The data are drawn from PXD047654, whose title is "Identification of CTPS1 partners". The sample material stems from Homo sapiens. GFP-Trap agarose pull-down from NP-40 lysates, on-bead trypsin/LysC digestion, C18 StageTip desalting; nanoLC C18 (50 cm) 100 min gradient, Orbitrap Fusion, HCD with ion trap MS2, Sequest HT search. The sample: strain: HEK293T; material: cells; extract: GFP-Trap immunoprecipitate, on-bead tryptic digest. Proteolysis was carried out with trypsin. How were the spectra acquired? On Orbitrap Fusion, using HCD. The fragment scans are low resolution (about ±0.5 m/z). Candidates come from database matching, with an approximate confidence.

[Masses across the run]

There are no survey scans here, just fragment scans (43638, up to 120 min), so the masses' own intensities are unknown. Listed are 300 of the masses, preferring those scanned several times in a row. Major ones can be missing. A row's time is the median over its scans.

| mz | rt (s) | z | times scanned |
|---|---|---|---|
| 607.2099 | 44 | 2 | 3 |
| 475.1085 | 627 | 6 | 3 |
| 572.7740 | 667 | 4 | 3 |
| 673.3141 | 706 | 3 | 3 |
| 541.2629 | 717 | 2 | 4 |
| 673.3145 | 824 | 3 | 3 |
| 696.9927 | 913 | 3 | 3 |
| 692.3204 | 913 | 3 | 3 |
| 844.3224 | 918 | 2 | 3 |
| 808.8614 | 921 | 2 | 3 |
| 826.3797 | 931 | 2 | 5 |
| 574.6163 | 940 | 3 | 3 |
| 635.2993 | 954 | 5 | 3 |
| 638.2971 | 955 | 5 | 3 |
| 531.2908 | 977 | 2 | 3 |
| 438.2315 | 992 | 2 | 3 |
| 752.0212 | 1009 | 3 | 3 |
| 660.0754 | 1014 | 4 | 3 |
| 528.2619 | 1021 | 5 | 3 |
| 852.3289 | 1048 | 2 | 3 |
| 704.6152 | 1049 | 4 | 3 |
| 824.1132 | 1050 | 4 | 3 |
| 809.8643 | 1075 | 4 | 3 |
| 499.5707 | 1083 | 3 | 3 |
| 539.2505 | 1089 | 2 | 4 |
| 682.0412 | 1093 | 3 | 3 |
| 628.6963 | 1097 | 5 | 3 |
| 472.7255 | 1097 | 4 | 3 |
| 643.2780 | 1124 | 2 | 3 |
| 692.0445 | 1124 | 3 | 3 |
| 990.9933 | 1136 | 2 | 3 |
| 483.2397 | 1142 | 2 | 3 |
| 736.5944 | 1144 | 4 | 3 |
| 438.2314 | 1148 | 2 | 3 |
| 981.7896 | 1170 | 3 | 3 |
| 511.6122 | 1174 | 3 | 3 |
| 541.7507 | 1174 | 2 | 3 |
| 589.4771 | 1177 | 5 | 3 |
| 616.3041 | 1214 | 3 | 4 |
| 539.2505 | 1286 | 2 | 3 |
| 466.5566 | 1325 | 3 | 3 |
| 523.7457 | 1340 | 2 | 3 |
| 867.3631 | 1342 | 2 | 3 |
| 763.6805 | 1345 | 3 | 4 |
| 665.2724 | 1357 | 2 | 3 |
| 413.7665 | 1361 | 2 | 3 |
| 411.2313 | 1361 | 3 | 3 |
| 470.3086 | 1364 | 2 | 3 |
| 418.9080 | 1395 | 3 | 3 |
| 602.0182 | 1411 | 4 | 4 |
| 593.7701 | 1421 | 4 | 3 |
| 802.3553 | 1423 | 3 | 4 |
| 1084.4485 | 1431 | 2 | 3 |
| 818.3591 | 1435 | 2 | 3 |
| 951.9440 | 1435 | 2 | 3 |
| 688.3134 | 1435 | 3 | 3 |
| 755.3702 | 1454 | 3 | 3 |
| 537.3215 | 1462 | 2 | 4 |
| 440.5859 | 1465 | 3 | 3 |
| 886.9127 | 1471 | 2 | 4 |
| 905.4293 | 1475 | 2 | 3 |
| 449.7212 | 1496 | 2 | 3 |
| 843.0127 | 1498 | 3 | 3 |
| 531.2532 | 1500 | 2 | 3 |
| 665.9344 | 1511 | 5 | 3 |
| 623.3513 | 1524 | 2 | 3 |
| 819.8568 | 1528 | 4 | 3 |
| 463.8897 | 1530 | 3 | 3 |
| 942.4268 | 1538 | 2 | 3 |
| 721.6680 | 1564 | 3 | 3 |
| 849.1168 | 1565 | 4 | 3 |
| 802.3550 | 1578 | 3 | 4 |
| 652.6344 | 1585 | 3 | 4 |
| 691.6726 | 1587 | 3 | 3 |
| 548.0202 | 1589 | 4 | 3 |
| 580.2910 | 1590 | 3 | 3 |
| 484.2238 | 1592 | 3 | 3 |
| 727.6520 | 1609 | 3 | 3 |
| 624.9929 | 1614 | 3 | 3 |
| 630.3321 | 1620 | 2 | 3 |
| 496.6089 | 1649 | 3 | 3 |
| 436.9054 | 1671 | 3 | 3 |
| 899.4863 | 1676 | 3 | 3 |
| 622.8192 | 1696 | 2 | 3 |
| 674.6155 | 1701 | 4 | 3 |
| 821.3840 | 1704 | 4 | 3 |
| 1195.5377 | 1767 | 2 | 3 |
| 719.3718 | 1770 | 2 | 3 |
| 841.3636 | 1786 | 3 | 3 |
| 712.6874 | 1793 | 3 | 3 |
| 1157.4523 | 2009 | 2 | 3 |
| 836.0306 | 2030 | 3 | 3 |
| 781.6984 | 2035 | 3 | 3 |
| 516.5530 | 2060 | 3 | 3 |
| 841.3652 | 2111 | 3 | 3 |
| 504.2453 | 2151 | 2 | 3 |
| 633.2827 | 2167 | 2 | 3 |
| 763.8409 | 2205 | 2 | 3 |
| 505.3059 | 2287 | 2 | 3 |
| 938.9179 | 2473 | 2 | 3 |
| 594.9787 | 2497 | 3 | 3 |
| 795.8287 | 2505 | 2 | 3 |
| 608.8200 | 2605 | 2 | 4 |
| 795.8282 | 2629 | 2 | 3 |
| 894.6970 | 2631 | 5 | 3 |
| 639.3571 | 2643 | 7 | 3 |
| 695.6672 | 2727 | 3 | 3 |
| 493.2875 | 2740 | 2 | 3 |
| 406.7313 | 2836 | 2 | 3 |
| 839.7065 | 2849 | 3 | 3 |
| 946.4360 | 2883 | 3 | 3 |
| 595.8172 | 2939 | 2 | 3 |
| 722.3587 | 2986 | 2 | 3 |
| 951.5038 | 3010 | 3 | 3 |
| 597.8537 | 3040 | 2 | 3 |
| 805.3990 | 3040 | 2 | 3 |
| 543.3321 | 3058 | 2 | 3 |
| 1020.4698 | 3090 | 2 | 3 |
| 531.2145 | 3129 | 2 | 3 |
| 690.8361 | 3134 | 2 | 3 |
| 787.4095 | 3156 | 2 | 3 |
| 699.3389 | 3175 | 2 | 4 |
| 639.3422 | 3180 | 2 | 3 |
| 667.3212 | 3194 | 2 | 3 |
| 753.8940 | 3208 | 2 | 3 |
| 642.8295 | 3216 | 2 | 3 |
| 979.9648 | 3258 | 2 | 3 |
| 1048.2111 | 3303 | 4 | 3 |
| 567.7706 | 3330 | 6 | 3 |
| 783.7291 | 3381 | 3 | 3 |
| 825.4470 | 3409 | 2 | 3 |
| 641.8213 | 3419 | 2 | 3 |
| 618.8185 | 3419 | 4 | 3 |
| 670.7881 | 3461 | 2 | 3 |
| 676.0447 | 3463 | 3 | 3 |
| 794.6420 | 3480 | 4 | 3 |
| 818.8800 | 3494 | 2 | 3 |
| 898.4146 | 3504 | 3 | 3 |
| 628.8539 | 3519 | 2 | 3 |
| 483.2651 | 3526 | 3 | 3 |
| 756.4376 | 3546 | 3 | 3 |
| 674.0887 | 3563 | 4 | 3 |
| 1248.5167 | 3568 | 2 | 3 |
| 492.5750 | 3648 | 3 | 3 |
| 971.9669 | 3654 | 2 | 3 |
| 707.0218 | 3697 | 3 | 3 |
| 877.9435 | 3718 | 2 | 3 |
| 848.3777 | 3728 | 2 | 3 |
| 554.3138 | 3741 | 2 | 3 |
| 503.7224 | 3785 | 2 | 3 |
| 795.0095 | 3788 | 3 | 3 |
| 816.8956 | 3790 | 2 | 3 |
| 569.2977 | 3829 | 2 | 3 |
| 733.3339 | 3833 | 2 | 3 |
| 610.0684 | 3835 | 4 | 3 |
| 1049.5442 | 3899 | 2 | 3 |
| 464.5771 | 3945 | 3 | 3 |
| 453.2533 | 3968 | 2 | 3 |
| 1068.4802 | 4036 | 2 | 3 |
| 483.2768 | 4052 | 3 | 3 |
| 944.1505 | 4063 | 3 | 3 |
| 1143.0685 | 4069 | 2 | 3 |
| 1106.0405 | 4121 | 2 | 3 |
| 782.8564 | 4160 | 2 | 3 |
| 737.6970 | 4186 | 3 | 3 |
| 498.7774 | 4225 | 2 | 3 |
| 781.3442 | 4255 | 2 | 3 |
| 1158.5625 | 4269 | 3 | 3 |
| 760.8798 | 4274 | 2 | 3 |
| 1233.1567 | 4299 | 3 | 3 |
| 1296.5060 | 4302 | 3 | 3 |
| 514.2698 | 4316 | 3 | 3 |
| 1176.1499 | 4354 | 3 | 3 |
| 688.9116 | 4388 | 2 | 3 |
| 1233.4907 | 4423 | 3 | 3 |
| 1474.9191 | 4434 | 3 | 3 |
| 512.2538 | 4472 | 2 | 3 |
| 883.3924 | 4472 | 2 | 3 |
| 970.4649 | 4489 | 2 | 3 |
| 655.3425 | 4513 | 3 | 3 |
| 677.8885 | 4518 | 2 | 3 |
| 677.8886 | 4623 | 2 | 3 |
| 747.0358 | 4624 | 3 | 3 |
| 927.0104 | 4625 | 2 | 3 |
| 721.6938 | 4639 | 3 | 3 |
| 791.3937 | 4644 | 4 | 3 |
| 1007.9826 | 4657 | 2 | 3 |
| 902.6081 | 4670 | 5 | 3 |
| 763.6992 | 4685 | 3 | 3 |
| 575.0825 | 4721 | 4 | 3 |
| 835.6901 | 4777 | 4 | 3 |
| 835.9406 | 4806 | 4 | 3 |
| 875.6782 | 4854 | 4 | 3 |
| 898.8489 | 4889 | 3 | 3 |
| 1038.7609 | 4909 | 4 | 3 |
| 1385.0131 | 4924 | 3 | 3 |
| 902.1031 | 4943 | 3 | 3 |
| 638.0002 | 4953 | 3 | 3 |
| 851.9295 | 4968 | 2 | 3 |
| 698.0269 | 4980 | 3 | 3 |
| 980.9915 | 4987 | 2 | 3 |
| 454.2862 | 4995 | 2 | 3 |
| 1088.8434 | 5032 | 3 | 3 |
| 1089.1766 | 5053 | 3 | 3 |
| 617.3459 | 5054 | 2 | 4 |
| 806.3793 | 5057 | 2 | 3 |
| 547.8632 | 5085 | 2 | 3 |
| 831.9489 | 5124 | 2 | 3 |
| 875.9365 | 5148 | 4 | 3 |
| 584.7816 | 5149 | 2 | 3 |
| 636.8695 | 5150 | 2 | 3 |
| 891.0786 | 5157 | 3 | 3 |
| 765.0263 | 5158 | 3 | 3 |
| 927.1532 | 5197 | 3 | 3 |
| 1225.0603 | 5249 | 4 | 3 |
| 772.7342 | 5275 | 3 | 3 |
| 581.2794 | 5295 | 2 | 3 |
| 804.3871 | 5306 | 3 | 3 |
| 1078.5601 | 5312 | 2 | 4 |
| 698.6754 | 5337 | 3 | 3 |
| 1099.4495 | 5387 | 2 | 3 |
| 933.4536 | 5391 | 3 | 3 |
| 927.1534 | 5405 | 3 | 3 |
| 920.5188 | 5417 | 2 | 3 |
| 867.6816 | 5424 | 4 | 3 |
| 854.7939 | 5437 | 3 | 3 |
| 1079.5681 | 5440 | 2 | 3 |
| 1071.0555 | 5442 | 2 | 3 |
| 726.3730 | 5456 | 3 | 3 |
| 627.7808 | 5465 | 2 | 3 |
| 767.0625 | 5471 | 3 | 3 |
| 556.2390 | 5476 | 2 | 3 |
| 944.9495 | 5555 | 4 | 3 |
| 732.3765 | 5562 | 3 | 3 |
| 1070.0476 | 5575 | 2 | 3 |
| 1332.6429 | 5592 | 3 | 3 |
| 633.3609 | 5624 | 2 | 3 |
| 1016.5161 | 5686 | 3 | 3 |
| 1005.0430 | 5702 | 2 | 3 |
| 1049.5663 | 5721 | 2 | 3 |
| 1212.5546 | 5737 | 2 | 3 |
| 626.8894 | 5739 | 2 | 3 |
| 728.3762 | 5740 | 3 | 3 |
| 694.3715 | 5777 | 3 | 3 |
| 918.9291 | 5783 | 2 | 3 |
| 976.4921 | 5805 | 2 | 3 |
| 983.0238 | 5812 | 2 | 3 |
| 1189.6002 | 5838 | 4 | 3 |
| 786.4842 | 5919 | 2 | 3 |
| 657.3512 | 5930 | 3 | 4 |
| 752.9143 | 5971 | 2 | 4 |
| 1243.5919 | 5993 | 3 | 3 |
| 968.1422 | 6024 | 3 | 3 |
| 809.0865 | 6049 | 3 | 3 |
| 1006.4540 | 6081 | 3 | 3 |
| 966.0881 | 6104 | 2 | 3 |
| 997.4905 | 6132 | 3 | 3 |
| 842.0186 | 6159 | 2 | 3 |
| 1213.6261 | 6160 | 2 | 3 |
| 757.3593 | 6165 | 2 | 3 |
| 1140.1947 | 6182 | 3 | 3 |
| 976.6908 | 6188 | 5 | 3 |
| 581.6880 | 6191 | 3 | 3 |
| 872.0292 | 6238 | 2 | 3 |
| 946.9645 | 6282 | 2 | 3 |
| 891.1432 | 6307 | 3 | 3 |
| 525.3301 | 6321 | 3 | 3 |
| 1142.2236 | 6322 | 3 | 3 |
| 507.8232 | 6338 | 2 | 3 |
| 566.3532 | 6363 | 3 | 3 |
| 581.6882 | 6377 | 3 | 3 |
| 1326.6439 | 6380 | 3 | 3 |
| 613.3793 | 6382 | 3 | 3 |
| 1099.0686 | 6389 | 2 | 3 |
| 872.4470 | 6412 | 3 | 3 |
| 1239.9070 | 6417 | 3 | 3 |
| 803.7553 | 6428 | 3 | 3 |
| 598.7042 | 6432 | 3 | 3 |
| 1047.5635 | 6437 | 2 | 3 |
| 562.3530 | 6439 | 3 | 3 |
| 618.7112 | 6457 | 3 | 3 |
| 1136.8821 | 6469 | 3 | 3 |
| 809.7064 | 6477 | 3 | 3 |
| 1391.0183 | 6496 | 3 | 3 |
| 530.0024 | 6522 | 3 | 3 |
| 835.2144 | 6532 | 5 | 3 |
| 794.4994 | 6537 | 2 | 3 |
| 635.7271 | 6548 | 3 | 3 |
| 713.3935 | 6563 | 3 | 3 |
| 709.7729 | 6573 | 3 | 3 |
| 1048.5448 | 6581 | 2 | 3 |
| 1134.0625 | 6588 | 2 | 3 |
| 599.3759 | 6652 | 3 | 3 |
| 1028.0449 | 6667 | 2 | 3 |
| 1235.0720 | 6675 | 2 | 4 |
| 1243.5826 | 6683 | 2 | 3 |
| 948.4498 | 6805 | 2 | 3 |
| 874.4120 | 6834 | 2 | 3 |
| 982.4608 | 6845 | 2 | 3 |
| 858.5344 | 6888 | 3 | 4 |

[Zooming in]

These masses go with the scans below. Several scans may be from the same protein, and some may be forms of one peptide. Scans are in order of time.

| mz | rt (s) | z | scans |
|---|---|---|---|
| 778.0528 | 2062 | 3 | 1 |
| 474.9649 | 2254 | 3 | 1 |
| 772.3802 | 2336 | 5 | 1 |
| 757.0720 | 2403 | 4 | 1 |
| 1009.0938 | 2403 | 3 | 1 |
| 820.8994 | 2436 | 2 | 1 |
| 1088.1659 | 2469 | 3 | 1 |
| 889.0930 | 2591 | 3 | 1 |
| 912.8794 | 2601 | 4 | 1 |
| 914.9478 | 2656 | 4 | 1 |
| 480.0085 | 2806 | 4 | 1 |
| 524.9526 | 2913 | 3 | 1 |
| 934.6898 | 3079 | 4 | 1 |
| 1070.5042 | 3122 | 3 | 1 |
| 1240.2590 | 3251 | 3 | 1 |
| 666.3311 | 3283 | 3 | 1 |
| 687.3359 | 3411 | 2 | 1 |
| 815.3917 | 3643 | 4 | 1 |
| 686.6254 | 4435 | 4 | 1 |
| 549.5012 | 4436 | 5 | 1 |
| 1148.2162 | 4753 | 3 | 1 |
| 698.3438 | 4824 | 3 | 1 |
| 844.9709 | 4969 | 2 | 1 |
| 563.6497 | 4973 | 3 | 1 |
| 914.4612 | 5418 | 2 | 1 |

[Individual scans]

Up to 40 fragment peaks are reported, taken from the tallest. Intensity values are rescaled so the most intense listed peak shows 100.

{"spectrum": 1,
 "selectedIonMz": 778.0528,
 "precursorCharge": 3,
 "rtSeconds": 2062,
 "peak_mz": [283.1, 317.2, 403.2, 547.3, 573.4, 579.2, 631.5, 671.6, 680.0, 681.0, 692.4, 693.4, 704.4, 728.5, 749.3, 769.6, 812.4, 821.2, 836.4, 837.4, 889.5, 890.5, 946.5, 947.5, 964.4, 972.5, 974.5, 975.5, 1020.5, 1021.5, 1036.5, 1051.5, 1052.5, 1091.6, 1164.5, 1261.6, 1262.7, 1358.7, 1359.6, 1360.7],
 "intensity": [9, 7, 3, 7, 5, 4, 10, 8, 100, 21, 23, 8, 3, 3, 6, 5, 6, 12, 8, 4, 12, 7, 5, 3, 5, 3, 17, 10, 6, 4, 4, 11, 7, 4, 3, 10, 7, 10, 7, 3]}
Possible peptides: {"TGKEYIPGQPPLSQSSDSSPTR": "probable"}
Peak identities: 547.3 y5; 579.2 b5; 631.5 y12^2; 671.6 y13-NH3^2; 680.0 y13^2; 692.4 b6; 693.4 b6 iso1; 749.3 y7; 821.2 y16^2; 836.4 y8; 837.4 y8 iso1; 964.4 y9; 974.5 b9; 975.5 b9 iso1; 1051.5 y10; 1052.5 y10 iso1; 1164.5 y11; 1261.6 y12; 1262.7 y12 iso1; 1358.7 y13; 1359.6 y13 iso1

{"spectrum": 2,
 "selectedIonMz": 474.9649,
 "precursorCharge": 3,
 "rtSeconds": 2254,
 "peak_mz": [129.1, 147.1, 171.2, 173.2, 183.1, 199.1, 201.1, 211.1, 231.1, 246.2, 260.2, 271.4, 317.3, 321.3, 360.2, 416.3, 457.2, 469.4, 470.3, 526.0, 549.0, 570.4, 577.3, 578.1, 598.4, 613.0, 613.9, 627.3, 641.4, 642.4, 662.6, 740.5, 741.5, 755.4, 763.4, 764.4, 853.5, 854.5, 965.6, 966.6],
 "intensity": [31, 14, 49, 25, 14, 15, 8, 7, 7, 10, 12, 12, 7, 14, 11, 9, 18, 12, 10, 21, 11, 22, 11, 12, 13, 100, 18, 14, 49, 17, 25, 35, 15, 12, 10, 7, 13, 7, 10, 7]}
Possible peptides: {"GLIVYLMFLLLK": "secure"}
Peak identities: 129.1 y1-H2O; 147.1 y1; 171.2 b2; 260.2 y2; 317.3 y5^2; 321.3 b6-H2O^2; 526.0 b9^2; 570.4 y9^2; 627.3 y10^2; 641.4 b6-H2O; 642.4 b6-H2O iso1

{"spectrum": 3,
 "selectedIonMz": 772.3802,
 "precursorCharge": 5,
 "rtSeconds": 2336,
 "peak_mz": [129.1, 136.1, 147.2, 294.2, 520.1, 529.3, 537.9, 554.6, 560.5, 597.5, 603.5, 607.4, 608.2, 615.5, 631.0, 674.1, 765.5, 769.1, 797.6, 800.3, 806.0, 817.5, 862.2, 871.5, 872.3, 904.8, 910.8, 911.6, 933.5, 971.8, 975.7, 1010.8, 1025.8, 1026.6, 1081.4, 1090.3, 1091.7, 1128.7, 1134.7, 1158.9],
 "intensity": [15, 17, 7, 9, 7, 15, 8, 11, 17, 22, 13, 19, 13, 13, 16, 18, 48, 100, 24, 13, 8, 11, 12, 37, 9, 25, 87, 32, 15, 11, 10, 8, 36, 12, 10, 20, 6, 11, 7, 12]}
Possible peptides: {"QDSNRSEKEATPVVHETEPESGSQPRPAVLSGYFK isolated at M+1": "outside chance"}
Peak identities: 129.1 y1-H2O; 136.1 immonium Y; 147.2 y1; 294.2 y2; 537.9 b9^2; 607.4 y17^3; 797.6 y15^2 or b22-H2O^3; 806.0 y22^3; 817.5 b7; 862.2 y16^2; 871.5 y24^3; 904.8 b16^2 or y25^3; 910.8 y17^2; 971.8 y27^3; 1010.8 b18-H2O^2; 1025.8 y19^2; 1090.3 y20^2; 1158.9 y21^2

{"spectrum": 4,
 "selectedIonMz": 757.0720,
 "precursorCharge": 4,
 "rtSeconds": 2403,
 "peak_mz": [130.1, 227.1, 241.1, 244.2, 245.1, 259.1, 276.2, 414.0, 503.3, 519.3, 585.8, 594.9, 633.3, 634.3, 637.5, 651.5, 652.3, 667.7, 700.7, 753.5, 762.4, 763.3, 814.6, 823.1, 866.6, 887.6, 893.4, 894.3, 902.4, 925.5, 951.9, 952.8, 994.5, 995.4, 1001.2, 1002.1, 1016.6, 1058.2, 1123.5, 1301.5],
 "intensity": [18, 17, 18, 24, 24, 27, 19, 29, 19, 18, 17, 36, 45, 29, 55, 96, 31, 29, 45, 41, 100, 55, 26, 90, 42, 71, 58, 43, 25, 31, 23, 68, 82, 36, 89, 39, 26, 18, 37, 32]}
Possible peptides: {"WTHDKYQGDGIVEDEEETMENNEEK": "secure"}
Peak identities: 130.1 y1-NH3; 259.1 y2-NH3; 276.2 y2; 519.3 y4; 594.9 b10^2; 633.3 y5; 651.5 b11^2; 700.7 b12^2; 762.4 y6; 763.3 y6 iso1; 823.1 b14^2; 887.6 b15^2; 893.4 y7; 894.3 y7 iso1; 951.9 b16^2; 994.5 y8; 995.4 y8 iso1; 1016.6 b17^2; 1058.2 b18-H2O^2; 1123.5 y9; 1301.5 b11 or y22^2

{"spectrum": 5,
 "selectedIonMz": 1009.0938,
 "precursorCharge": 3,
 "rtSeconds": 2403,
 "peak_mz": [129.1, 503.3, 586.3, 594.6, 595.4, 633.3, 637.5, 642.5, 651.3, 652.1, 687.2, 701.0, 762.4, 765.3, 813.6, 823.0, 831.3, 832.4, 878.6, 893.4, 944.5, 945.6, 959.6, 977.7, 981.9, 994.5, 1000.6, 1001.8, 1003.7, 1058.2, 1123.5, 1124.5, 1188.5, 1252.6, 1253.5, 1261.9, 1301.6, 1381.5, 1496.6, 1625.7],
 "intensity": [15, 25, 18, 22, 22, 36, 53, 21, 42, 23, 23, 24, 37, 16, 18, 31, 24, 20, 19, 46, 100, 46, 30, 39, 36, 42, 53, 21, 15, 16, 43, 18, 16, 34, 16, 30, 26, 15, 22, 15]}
The same neutral mass as scan 4, at another charge and at about the same time. Recurring here: that scan's b10^2, b12^2, b14^2, y5, y6, y7, y8 and y9.
Possible peptides: {"WTHDKYQGDGIVEDEEETMENNEEK": "secure"}
Peak identities: 129.1 y1-H2O; 594.6 b10^2; 633.3 y5; 642.5 b11-H2O^2; 651.3 b11^2 or b5-NH3; 701.0 b12^2; 762.4 y6; 765.3 b13^2; 813.6 y13^2; 823.0 b14^2; 831.3 b6; 878.6 b15-H2O^2; 893.4 y7; 959.6 b7; 994.5 y8; 1058.2 b18-H2O^2; 1123.5 y9; 1124.5 y9 iso1; 1188.5 b10; 1252.6 y10; 1253.5 y10 iso1; 1301.6 b11; 1381.5 y11; 1496.6 y12; 1625.7 y13

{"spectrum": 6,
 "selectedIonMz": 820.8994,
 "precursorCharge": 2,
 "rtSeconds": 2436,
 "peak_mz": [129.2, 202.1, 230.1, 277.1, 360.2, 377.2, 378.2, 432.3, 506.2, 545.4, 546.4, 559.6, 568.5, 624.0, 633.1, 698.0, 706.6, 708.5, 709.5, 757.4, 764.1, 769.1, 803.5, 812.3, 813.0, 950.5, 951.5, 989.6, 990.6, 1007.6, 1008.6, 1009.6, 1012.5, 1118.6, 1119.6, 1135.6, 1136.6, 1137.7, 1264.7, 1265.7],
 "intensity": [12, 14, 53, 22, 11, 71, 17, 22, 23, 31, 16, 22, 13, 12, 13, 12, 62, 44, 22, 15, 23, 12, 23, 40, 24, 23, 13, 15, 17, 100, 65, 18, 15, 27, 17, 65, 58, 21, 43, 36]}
Possible peptides: {"NDFEQGELYLREK": "secure"}
Peak identities: 129.2 y1-H2O; 202.1 a2; 230.1 b2; 360.2 b3-NH3; 377.2 b3; 378.2 b3 iso1; 432.3 y3; 506.2 b4; 545.4 y4; 568.5 y9^2; 624.0 y10-H2O^2; 633.1 y10^2; 706.6 y11^2; 708.5 y5; 709.5 y5 iso1; 764.1 y12^2; 803.5 y6-H2O or b7-NH3; 812.3 parent-H2O^2; 950.5 y7; 951.5 y7 iso1; 989.6 y8-H2O; 990.6 y8-NH3; 1007.6 y8; 1008.6 y8 iso1; 1118.6 y9-NH3; 1119.6 y9-NH3 iso1; 1135.6 y9; 1136.6 y9 iso1; 1264.7 y10; 1265.7 y10 iso1

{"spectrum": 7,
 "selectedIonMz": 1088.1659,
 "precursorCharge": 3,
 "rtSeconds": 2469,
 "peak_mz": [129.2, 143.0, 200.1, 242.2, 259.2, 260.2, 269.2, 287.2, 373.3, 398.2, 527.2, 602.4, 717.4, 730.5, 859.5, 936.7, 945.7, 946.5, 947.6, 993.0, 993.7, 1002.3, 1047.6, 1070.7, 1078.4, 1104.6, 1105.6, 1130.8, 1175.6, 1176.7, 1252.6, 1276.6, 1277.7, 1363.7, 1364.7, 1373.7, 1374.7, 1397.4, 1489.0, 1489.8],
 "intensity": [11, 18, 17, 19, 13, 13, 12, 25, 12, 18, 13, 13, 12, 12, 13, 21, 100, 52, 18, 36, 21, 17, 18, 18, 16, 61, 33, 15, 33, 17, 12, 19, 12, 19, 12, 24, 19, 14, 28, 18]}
Possible peptides: {"AAGSPSSSDQDEKLPGQDESTAGTSEQNDILK": "secure"}
Peak identities: 129.2 y1-H2O; 143.0 b2; 200.1 b3; 242.2 y2-H2O; 259.2 a4; 260.2 y2; 269.2 b4-H2O; 287.2 b4; 373.3 y3; 602.4 y5; 730.5 y6; 859.5 y7; 945.7 y18^2; 946.5 y8; 947.6 y8 iso1; 993.0 y28^3 or y19-H2O^2; 1002.3 y19^2; 1047.6 y9; 1104.6 y10; 1105.6 y10 iso1; 1130.8 y21^2; 1175.6 y11; 1176.7 y11 iso1; 1276.6 y12; 1277.7 y12 iso1; 1363.7 y13; 1364.7 y13 iso1; 1373.7 b14; 1374.7 b14 iso1; 1489.0 y28^2

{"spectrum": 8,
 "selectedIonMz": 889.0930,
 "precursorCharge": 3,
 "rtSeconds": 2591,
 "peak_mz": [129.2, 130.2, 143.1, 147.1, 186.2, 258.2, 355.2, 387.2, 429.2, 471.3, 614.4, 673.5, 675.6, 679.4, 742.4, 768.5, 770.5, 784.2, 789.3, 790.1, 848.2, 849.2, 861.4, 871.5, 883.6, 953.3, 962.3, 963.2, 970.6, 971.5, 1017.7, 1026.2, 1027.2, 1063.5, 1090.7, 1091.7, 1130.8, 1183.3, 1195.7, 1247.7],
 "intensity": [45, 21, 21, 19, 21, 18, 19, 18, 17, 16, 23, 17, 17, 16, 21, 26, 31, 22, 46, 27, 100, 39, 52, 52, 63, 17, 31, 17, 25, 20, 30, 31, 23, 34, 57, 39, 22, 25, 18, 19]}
Possible peptides: {"GLEGKEQEVPTFTELSRENDEEK isolated at M+1": "probable"}
Peak identities: 129.2 y1-H2O; 143.1 a2; 147.1 y1; 258.2 y2-H2O; 387.2 y3-H2O; 614.4 b6; 675.6 y11^2; 742.4 b7; 770.5 y19^3; 789.3 y20^3; 848.2 y14^2; 871.5 b8; 962.3 y16^2; 970.6 b9; 1026.2 y17^2; 1090.7 y18^2; 1130.8 b20^2; 1183.3 y20^2; 1247.7 y21^2

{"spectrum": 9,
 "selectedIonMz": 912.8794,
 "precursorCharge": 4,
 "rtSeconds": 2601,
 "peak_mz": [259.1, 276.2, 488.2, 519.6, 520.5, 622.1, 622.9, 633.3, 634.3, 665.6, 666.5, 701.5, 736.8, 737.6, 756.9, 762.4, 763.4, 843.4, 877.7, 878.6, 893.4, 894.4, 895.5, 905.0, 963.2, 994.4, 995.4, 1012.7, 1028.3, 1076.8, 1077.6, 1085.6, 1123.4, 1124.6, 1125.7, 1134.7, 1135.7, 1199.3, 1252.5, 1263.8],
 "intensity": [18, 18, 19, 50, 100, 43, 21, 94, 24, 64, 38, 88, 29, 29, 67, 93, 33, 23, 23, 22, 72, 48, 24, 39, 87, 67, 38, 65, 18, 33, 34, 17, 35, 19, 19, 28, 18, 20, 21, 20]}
Compared with scan 5, the neutral mass is about 623.23 Da heavier. Shared peaks include scan 5's y5, y6, y7, y8, y9 and y10. Shifted by that mass, divided by the ion's charge: that scan's b12^2 to 1012.7 (b18^2 here), b13^2 to 1076.8 (b19^2 here), b14^2 to 1134.7 (b20^2 here).
Possible peptides: {"SGSS[Phospho]PKWTHDKYQGDGIVEDEEETMENNEEK": "uncertain", "SGS[Phospho]SPKWTHDKYQGDGIVEDEEETMENNEEK": "outside chance", "S[Phospho]GSSPKWTHDKYQGDGIVEDEEETMENNEEK": "outside chance"}
Peak identities (top candidate): 259.1 y2-NH3; 276.2 y2; 633.3 y5; 634.3 y5 iso1; 756.9 b20^3; 762.4 y6; 763.4 y6 iso1; 877.7 b15^2; 893.4 y7; 894.4 y7 iso1; 963.2 b17^2; 994.4 y8; 995.4 y8 iso1; 1012.7 b18^2; 1028.3 b19-H3PO4^2; 1076.8 b19^2; 1085.6 b20-H3PO4^2; 1123.4 y9; 1124.6 y9 iso1; 1134.7 b20^2; 1199.3 b21^2; 1252.5 y10; 1263.8 b22^2

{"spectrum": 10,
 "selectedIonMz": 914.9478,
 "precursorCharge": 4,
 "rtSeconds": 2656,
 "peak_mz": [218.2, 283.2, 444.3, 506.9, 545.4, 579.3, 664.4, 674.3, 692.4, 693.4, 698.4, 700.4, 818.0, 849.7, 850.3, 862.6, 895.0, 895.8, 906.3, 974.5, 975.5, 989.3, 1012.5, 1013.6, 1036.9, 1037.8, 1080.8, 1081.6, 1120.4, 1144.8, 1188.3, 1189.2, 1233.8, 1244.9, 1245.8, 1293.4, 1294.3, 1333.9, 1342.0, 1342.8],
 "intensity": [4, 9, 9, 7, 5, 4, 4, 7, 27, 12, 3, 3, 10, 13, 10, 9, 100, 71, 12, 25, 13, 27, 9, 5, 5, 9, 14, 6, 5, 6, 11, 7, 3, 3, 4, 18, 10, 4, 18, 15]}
Possible peptides: {"TGKEYIPGQPPLSQSSDSSPTRNSEPAGLETPEAK isolated at M+1": "outside chance", "TGKEYIPGQPPLSQSSDSSPTRN[Deamidated]SEPAGLETPEAK": "outside chance"}
Peak identities (top candidate): 218.2 y2; 444.3 y4; 506.9 y10^2; 545.4 y5; 579.3 b5; 664.4 a6; 692.4 b6; 693.4 b6 iso1; 862.6 y25^3; 895.0 y26^3; 974.5 b9; 975.5 b9 iso1; 1012.5 y10; 1013.6 y10 iso1; 1036.9 y20^2; 1080.8 y21^2; 1144.8 y22^2; 1188.3 y23^2; 1244.9 y24^2; 1293.4 y25^2; 1342.0 y26^2

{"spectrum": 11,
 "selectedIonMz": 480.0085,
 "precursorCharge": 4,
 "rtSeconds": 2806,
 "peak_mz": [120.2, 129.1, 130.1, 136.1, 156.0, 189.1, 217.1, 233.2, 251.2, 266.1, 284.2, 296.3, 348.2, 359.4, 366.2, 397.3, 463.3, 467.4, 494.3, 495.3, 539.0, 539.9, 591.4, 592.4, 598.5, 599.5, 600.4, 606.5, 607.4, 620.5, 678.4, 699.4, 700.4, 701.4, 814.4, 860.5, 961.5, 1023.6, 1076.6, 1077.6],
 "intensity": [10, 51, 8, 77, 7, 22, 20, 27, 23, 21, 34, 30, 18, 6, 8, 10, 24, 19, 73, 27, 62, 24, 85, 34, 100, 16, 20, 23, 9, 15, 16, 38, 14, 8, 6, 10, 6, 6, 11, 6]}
Possible peptides: {"SEKLKDLFDYSPPLHK": "secure"}
Peak identities: 120.2 immonium F; 129.1 y1-H2O; 136.1 immonium Y; 189.1 a2; 217.1 b2; 266.1 y2-H2O; 284.2 y2; 296.3 y5^2; 397.3 y3; 494.3 y4; 495.3 y4 iso1; 539.0 b9^2; 591.4 y5; 592.4 y5 iso1; 620.5 b10^2; 678.4 y6; 814.4 b7; 961.5 b8; 1076.6 b9; 1077.6 b9 iso1

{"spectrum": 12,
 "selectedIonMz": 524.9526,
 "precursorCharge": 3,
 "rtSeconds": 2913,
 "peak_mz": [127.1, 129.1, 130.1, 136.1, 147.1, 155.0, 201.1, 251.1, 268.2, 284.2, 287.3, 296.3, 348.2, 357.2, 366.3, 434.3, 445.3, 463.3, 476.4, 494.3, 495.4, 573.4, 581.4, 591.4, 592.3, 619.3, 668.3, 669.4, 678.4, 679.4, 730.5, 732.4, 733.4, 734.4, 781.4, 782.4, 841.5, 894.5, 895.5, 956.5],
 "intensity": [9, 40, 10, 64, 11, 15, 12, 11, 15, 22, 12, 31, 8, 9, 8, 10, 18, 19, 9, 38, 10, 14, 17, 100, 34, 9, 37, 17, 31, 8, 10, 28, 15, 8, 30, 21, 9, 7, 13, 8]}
Compared with scan 11, this peptide measures about 344.17 Da lighter. Recurring here: scan 11's y2, y4, y5, y5^2 and y6. Shifted by that mass: scan 11's b9 to 732.4 (b6 here).
Possible peptides: {"LKDLFDYSPPLHK": "secure"}
Peak identities: 129.1 y1-H2O; 136.1 immonium Y; 147.1 y1; 284.2 y2; 296.3 y5^2; 357.2 b3; 476.4 y4-H2O or b12^3; 494.3 y4; 495.4 y4 iso1; 573.4 y5-H2O; 591.4 y5; 592.3 y5 iso1; 678.4 y6; 679.4 y6 iso1; 730.5 y12^2; 732.4 b6; 733.4 b6 iso1; 841.5 y7; 895.5 b7; 956.5 y8

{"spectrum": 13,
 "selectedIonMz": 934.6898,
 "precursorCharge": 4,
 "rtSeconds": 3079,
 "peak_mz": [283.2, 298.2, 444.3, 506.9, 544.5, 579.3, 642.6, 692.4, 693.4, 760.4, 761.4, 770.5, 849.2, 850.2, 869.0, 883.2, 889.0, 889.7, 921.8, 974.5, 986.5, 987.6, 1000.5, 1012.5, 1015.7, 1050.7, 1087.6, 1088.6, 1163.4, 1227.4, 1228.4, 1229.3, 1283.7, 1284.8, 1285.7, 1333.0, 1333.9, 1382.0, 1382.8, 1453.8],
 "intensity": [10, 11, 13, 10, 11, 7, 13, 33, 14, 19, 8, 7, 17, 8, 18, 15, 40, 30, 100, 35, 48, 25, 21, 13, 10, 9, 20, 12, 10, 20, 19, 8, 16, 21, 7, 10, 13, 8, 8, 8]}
Possible peptides: {"TGKEYIPGQPPLSQSSDSS[Phospho]PTRNSEPAGLETPEAK": "outside chance", "TGKEYIPGQPPLSQSSDSSPTRNS[Phospho]EPAGLETPEAK": "outside chance", "TGKEYIPGQPPLSQSSDSSPT[Phospho]RNSEPAGLETPEAK": "outside chance", "TGKEYIPGQPPLSQSS[Phospho]DSSPTRNSEPAGLETPEAK": "outside chance"}
Peak identities (top candidate): 444.3 y4; 506.9 y10^2; 579.3 b5; 692.4 b6; 693.4 b6 iso1; 770.5 y7-NH3; 849.2 y16^2; 889.0 y25^3 or y26-H3PO4^3; 921.8 y26^3; 974.5 b9; 1012.5 y10; 1015.7 y29^3 or b29-H2O^3; 1284.8 y24^2; 1333.0 y25^2 or y26-H3PO4^2; 1382.0 y26^2

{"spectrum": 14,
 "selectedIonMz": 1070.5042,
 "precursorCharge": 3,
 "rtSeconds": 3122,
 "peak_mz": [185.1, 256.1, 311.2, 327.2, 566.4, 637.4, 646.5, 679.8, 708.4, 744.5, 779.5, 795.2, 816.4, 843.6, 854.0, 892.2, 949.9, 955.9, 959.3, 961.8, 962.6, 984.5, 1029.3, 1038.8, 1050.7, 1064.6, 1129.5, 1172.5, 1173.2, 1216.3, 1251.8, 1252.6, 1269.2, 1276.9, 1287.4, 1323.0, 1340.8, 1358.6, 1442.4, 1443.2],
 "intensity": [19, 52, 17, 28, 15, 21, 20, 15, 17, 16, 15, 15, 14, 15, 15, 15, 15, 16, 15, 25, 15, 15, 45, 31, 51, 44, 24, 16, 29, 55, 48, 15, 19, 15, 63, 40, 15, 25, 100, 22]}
Possible peptides: {"[Acetyl]-AAAAPAAAAASSEAPAASATAEPEAGDQDSREVR": "probable"}
Peak identities: 185.1 b2; 256.1 b3; 327.2 b4; 566.4 b7; 637.4 b8; 646.5 y5; 679.8 y12^2; 708.4 b9; 744.5 y13^2 or y6-NH3; 779.5 b10; 961.8 y30^3; 1029.3 y20^2; 1172.5 y23^2; 1216.3 y24^2; 1251.8 y25^2; 1287.4 y26^2; 1323.0 y27^2; 1358.6 y12; 1442.4 y30^2

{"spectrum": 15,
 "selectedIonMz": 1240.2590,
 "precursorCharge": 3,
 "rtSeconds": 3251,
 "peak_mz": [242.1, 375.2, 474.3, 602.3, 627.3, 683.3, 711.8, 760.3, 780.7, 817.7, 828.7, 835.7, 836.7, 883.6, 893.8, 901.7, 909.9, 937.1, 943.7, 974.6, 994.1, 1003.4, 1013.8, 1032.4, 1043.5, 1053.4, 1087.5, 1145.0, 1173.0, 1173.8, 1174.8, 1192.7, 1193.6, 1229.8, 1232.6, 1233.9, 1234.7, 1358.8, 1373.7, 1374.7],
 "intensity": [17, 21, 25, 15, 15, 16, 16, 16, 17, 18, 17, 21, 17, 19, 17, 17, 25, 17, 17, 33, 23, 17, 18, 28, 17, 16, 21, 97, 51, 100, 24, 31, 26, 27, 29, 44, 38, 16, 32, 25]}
Possible peptides: {"AAGSPSSSDQDEKLPGQDESTAGTSEQNDILKVVEK isolated at M+1": "probable"}
Peak identities: 375.2 y3; 474.3 y4; 602.3 y5; 627.3 b8-H2O; 760.3 b9; 780.7 y14^2; 828.7 y7 or b17^2; 943.7 y8; 974.6 y18^2; 994.1 b20^2; 1003.4 b11; 1032.4 y19^2; 1145.0 y32^3; 1173.0 y22^2; 1192.7 y34^3; 1229.8 y23^2; 1232.6 a13; 1233.9 parent-H2O^3; 1373.7 b14; 1374.7 b14 iso1

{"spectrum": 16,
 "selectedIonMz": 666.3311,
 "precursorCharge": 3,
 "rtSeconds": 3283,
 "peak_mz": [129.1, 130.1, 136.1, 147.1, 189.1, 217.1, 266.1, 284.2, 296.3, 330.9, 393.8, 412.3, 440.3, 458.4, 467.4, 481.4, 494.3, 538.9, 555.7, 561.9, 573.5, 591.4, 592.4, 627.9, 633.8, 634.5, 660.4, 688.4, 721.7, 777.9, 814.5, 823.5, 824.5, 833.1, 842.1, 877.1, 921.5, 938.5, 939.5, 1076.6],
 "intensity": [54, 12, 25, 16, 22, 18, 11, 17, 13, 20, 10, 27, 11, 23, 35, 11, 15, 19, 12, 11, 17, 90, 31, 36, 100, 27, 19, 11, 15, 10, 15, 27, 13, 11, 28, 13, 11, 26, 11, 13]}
Against scan 11, the neutral mass is about 79.97 Da heavier. Shared peaks include that scan's b2, b7, b9, b9^2, y2, y4, y5 and y5^2.
Possible peptides: {"SEKLKDLFDYS[Phospho]PPLHK": "secure"}
Peak identities: 129.1 y1-H2O; 136.1 immonium Y; 147.1 y1; 189.1 a2; 217.1 b2; 266.1 y2-H2O; 284.2 y2; 296.3 y5^2; 330.9 y6-H3PO4^2; 412.3 y7-H3PO4^2; 440.3 b4-H2O; 458.4 b4; 481.4 b8^2; 494.3 y4; 538.9 b9^2; 591.4 y5; 633.8 parent-H3PO4^3; 721.7 y12-H3PO4^2; 777.9 y13-H3PO4^2; 814.5 b7; 823.5 y7-H3PO4; 824.5 y7-H3PO4 iso1; 842.1 y14-H3PO4^2; 877.1 b15-H3PO4^2; 921.5 y7; 938.5 y8-H3PO4; 939.5 y8-H3PO4 iso1; 1076.6 b9

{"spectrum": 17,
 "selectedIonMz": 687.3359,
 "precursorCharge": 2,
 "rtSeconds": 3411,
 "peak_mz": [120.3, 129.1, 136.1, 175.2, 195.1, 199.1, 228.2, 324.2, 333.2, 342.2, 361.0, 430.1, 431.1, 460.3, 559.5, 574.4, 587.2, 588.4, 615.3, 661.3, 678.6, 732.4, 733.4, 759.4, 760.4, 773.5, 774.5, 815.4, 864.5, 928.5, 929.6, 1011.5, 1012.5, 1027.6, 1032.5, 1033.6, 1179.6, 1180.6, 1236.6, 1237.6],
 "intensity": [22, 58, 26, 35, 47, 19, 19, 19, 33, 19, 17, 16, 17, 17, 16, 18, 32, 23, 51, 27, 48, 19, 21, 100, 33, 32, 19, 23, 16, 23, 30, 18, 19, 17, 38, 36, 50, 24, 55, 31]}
Possible peptides: {"HGFCGIPITDTGR": "secure"}
Peak identities: 120.3 immonium F; 175.2 y1; 195.1 b2; 324.2 b3-H2O; 333.2 y3; 342.2 b3; 431.1 y4-NH3; 615.3 b6; 678.6 parent-H2O^2; 759.4 y7; 760.4 y7 iso1; 929.6 y9; 1032.5 y10; 1179.6 y11; 1180.6 y11 iso1; 1236.6 y12; 1237.6 y12 iso1

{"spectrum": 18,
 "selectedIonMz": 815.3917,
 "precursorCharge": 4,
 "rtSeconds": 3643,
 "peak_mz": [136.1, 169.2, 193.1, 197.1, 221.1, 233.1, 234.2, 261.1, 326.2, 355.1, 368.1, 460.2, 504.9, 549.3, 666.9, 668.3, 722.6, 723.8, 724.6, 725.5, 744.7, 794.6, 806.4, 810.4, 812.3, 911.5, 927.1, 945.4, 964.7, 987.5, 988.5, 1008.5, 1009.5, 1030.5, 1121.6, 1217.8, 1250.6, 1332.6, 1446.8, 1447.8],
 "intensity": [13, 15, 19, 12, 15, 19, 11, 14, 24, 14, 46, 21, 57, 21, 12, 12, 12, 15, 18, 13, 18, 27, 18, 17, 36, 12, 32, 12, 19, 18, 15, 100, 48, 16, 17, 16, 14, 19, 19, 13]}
Possible peptides: {"GYM[Oxidation]LSEEPYIHANYQPVEIPVSHKPESK": "probable"}
Peak identities: 136.1 immonium Y; 193.1 a2; 221.1 b2; 234.2 y2; 368.1 b3; 460.2 y4; 504.9 y9^2; 723.8 y13^2; 812.3 y7; 911.5 y8; 964.7 y25^3; 1008.5 y9; 1009.5 y9 iso1; 1030.5 y18^2; 1121.6 y10; 1250.6 y11; 1332.6 y12-NH3; 1446.8 y13; 1447.8 y13 iso1

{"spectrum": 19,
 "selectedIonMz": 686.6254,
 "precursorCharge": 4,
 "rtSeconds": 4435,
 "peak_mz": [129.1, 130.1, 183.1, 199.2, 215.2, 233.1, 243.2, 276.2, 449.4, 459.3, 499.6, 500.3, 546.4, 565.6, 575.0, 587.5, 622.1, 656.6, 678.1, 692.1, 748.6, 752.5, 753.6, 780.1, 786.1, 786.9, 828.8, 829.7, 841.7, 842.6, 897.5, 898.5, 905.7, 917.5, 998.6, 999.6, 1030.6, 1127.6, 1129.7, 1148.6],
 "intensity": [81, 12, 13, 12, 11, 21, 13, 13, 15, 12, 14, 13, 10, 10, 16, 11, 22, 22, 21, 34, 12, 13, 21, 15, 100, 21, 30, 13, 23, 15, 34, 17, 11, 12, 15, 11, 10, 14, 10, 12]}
Possible peptides: {"LFKPSFDVKDALAALETPGRPSQQK": "secure"}
Peak identities: 129.1 y1-H2O; 233.1 a2; 243.2 b2-H2O; 449.4 y8^2; 499.6 y14^3 or y9^2; 587.5 y5; 656.6 y12^2; 692.1 y13^2; 748.6 y14^2; 752.5 b14^2; 753.6 y21^3; 786.1 y22^3; 828.8 y23^3; 841.7 y16^2; 897.5 y8; 898.5 y8 iso1; 905.7 y17^2; 917.5 b8-NH3; 998.6 y9; 999.6 y9 iso1; 1127.6 y10; 1129.7 y21^2

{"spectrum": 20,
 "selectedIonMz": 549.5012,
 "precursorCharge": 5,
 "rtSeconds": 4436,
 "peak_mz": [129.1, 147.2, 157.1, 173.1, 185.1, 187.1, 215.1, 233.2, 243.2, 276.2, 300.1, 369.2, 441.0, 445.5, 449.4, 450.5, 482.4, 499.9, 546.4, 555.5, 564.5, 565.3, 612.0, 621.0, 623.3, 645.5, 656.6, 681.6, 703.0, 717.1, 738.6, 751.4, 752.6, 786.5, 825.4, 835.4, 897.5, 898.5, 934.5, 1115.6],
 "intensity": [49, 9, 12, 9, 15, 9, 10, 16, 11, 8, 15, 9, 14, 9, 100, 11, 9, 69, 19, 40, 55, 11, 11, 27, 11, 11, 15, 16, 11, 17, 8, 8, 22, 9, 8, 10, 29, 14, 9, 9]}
Same neutral mass as scan 19, at another charge and at about the same time. Shared peaks include scan 19's b14^2, y8, y8^2 and y12^2.
Possible peptides: {"LFKPSFDVKDALAALETPGRPSQQK": "probable"}
Peak identities: 129.1 y1-H2O; 147.2 y1; 233.2 a2; 243.2 b2-H2O; 449.4 y8^2; 499.9 y9^2; 555.5 y16-H2O^3 or b5-H2O; 564.5 y10^2; 621.0 y11^2; 656.6 y12^2; 681.6 b12^2; 717.1 b13^2; 752.6 b14^2; 835.4 b7; 897.5 y8; 898.5 y8 iso1; 934.5 b8

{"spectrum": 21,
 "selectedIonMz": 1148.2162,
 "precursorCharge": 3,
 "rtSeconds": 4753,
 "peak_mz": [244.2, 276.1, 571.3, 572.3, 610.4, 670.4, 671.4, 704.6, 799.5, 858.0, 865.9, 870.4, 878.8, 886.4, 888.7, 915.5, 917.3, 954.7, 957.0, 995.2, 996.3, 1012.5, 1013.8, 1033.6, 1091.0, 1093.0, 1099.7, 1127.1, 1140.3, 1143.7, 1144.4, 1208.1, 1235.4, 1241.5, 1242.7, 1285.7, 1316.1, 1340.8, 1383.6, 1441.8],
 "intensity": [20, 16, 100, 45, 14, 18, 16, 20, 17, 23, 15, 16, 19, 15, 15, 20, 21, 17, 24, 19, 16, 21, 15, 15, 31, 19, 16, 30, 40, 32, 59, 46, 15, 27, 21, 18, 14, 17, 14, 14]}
Possible peptides: {"FQAEASEKDSSSMM[Oxidation]QTLLTVTQNVEVPETPK isolated at M+1": "uncertain", "FQAEASEKDSSSM[Oxidation]MQTLLTVTQNVEVPETPK isolated at M+1": "outside chance", "FQAEASEKDSSSM[Oxidation]MQ[Deamidated]TLLTVTQNVEVPETPK": "outside chance"}
Peak identities (top candidate): 244.2 y2; 276.1 b2; 571.3 y5; 572.3 y5 iso1; 670.4 y6; 799.5 y7; 878.8 b16-H2O^2; 1012.5 y9; 1013.8 y18-H2O^2; 1140.3 y10; 1241.5 y11; 1242.7 y11 iso1; 1340.8 y12; 1441.8 y13

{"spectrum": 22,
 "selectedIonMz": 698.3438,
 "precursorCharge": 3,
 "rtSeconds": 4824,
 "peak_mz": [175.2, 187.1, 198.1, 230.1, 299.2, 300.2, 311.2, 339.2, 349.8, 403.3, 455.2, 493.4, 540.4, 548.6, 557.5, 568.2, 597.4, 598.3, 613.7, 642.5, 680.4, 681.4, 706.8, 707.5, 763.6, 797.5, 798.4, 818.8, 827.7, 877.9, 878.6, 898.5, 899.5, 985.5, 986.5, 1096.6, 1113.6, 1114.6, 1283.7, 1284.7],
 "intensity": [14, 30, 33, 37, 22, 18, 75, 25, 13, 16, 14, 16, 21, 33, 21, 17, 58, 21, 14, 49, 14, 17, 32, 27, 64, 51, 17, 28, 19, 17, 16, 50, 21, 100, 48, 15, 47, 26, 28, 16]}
Possible peptides: none found

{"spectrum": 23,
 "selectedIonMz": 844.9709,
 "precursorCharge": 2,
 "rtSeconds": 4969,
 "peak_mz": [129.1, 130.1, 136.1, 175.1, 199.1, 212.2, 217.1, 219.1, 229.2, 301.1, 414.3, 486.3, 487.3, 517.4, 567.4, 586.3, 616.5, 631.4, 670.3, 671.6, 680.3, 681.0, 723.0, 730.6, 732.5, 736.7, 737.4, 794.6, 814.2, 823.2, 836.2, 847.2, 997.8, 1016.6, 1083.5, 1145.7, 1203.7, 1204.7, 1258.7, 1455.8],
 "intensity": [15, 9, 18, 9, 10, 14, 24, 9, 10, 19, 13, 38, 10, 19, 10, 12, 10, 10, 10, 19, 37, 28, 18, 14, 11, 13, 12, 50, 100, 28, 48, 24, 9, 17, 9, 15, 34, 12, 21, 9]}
Possible peptides: {"GTAAILEYLRDRIPT": "secure"}
Peak identities: 136.1 immonium Y; 199.1 y2-H2O; 212.2 b3-H2O; 217.1 y2; 301.1 b4; 414.3 b5; 486.3 y4; 487.3 y4 iso1; 517.4 y8^2; 680.3 b12^2; 730.6 y12^2; 836.2 parent-H2O^2; 1016.6 y8-NH3; 1145.7 y9-NH3; 1203.7 b11; 1204.7 b11 iso1; 1258.7 y10-NH3; 1455.8 b13-NH3

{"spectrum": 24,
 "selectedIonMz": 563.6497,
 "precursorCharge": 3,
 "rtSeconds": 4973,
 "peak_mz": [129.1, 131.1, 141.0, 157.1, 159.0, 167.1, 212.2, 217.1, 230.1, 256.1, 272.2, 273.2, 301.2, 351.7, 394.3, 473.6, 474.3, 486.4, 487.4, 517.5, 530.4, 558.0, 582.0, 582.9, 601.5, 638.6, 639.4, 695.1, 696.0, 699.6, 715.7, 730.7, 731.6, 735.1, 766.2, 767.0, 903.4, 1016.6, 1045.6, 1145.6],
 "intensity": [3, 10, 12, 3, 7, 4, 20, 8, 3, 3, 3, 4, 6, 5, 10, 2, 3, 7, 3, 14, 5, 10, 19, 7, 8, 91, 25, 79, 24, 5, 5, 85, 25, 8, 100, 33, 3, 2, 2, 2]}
Same neutral mass as scan 23, in a different charge state and at about the same time. Recurring here: scan 23's b4, y2, y4, y8^2 and y12^2.
Possible peptides: {"GTAAILEYLRDRIPT": "secure"}
Peak identities: 131.1 a2; 141.0 b2-H2O; 159.0 b2; 212.2 b3-H2O; 217.1 y2; 230.1 b3; 273.2 a4; 301.2 b4; 486.4 y4; 487.4 y4 iso1; 517.5 y8^2; 558.0 parent-H2O^3; 582.0 y9^2; 601.5 y5; 638.6 y10^2; 695.1 y11^2; 730.7 y12^2; 766.2 y13^2; 1016.6 y8-NH3; 1145.6 y9-NH3

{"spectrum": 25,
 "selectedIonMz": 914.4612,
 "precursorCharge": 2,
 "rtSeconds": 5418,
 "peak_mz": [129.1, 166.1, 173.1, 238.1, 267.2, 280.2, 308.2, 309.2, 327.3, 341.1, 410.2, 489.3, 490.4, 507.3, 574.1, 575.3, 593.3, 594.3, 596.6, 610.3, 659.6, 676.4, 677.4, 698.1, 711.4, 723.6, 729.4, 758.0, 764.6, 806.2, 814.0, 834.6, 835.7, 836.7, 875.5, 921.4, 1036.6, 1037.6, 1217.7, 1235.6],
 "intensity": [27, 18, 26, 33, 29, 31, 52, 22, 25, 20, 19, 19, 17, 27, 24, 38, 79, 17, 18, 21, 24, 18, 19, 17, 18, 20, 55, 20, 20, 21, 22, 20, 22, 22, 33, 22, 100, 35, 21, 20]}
Possible peptides: {"QAPPLPTGLSASDPGTATF": "probable"}
Peak identities: 166.1 y1; 267.2 y2; 280.2 b3-NH3; 489.3 b5-H2O; 507.3 b5; 575.3 y6-H2O; 593.3 y6; 594.3 y6 iso1; 677.4 a7; 875.5 b9; 1217.7 b13-H2O; 1235.6 b13

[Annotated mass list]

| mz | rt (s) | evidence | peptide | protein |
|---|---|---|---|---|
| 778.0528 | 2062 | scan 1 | TGKEYIPGQPPLSQSSDSSPTR | EPRS1 |
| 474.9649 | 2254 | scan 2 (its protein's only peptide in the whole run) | GLIVYLMFLLLK | CHL1 (rests on one peptide) |
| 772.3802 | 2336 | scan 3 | QDSNRSEKEATPVVHETEPESGSQPRPAVLSGYFK isolated at M+1 (only a guess) | PRRC2C, if the peptide is right |
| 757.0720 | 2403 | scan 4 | WTHDKYQGDGIVEDEEETMENNEEK | BCLAF1 |
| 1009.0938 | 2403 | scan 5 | WTHDKYQGDGIVEDEEETMENNEEK | BCLAF1 |
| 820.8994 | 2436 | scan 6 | NDFEQGELYLREK | LACTB |
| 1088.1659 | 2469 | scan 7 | AAGSPSSSDQDEKLPGQDESTAGTSEQNDILK | PRRC2C |
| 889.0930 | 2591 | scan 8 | GLEGKEQEVPTFTELSRENDEEK isolated at M+1 | KIN |
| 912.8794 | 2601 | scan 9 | SGSS[Phospho]PKWTHDKYQGDGIVEDEEETMENNEEK (uncertain) | BCLAF1, if the peptide is right |
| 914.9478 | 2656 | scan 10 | TGKEYIPGQPPLSQSSDSSPTRNSEPAGLETPEAK isolated at M+1 (only a guess) | EPRS1, if the peptide is right |
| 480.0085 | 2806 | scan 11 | SEKLKDLFDYSPPLHK | BCLAF1 |
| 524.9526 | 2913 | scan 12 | LKDLFDYSPPLHK | BCLAF1 |
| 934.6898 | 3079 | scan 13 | TGKEYIPGQPPLSQSSDSS[Phospho]PTRNSEPAGLETPEAK (only a guess) | EPRS1, if the peptide is right |
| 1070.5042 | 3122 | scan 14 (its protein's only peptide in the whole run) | [Acetyl]-AAAAPAAAAASSEAPAASATAEPEAGDQDSREVR | RASA2 (rests on one peptide) |
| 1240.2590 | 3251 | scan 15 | AAGSPSSSDQDEKLPGQDESTAGTSEQNDILKVVEK isolated at M+1 | PRRC2C |
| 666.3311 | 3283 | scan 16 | SEKLKDLFDYS[Phospho]PPLHK | BCLAF1 |
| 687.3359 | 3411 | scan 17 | HGFCGIPITDTGR | IMPDH2 |
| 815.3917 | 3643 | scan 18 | GYM[Oxidation]LSEEPYIHANYQPVEIPVSHKPESK | TOPBP1 |
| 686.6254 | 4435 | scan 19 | LFKPSFDVKDALAALETPGRPSQQK | TOPBP1 |
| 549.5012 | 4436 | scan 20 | LFKPSFDVKDALAALETPGRPSQQK | TOPBP1 |
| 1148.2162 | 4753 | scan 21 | FQAEASEKDSSSMM[Oxidation]QTLLTVTQNVEVPETPK isolated at M+1 (modification uncertain) | MAGED2 |
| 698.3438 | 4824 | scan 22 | no label | - |
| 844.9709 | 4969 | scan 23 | GTAAILEYLRDRIPT | LRRC40 |
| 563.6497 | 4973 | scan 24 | GTAAILEYLRDRIPT | LRRC40 |
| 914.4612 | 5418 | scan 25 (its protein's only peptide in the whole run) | QAPPLPTGLSASDPGTATF | NFIX (or a close relative) (rests on one peptide) |

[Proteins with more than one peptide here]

- Scans 4, 5, 11, 12 and 16: 3 peptides of Bcl-2-associated transcription factor 1 (BCLAF1, Q9NYF8). These scans cover residues 502-517 and 887-911 of its 920 residues. Scan 9 may belong here too.
- Scans 7 and 15: 2 peptides of Protein PRRC2C (PRRC2C, Q9Y520). These scans cover residues 184-219 of its 2896 residues. Scan 3 may belong here too.
- Scans 18, 19 and 20: 2 peptides of DNA topoisomerase 2-binding protein 1 (TOPBP1, Q92547). These scans cover residues 434-461 and 832-856 of its 1522 residues.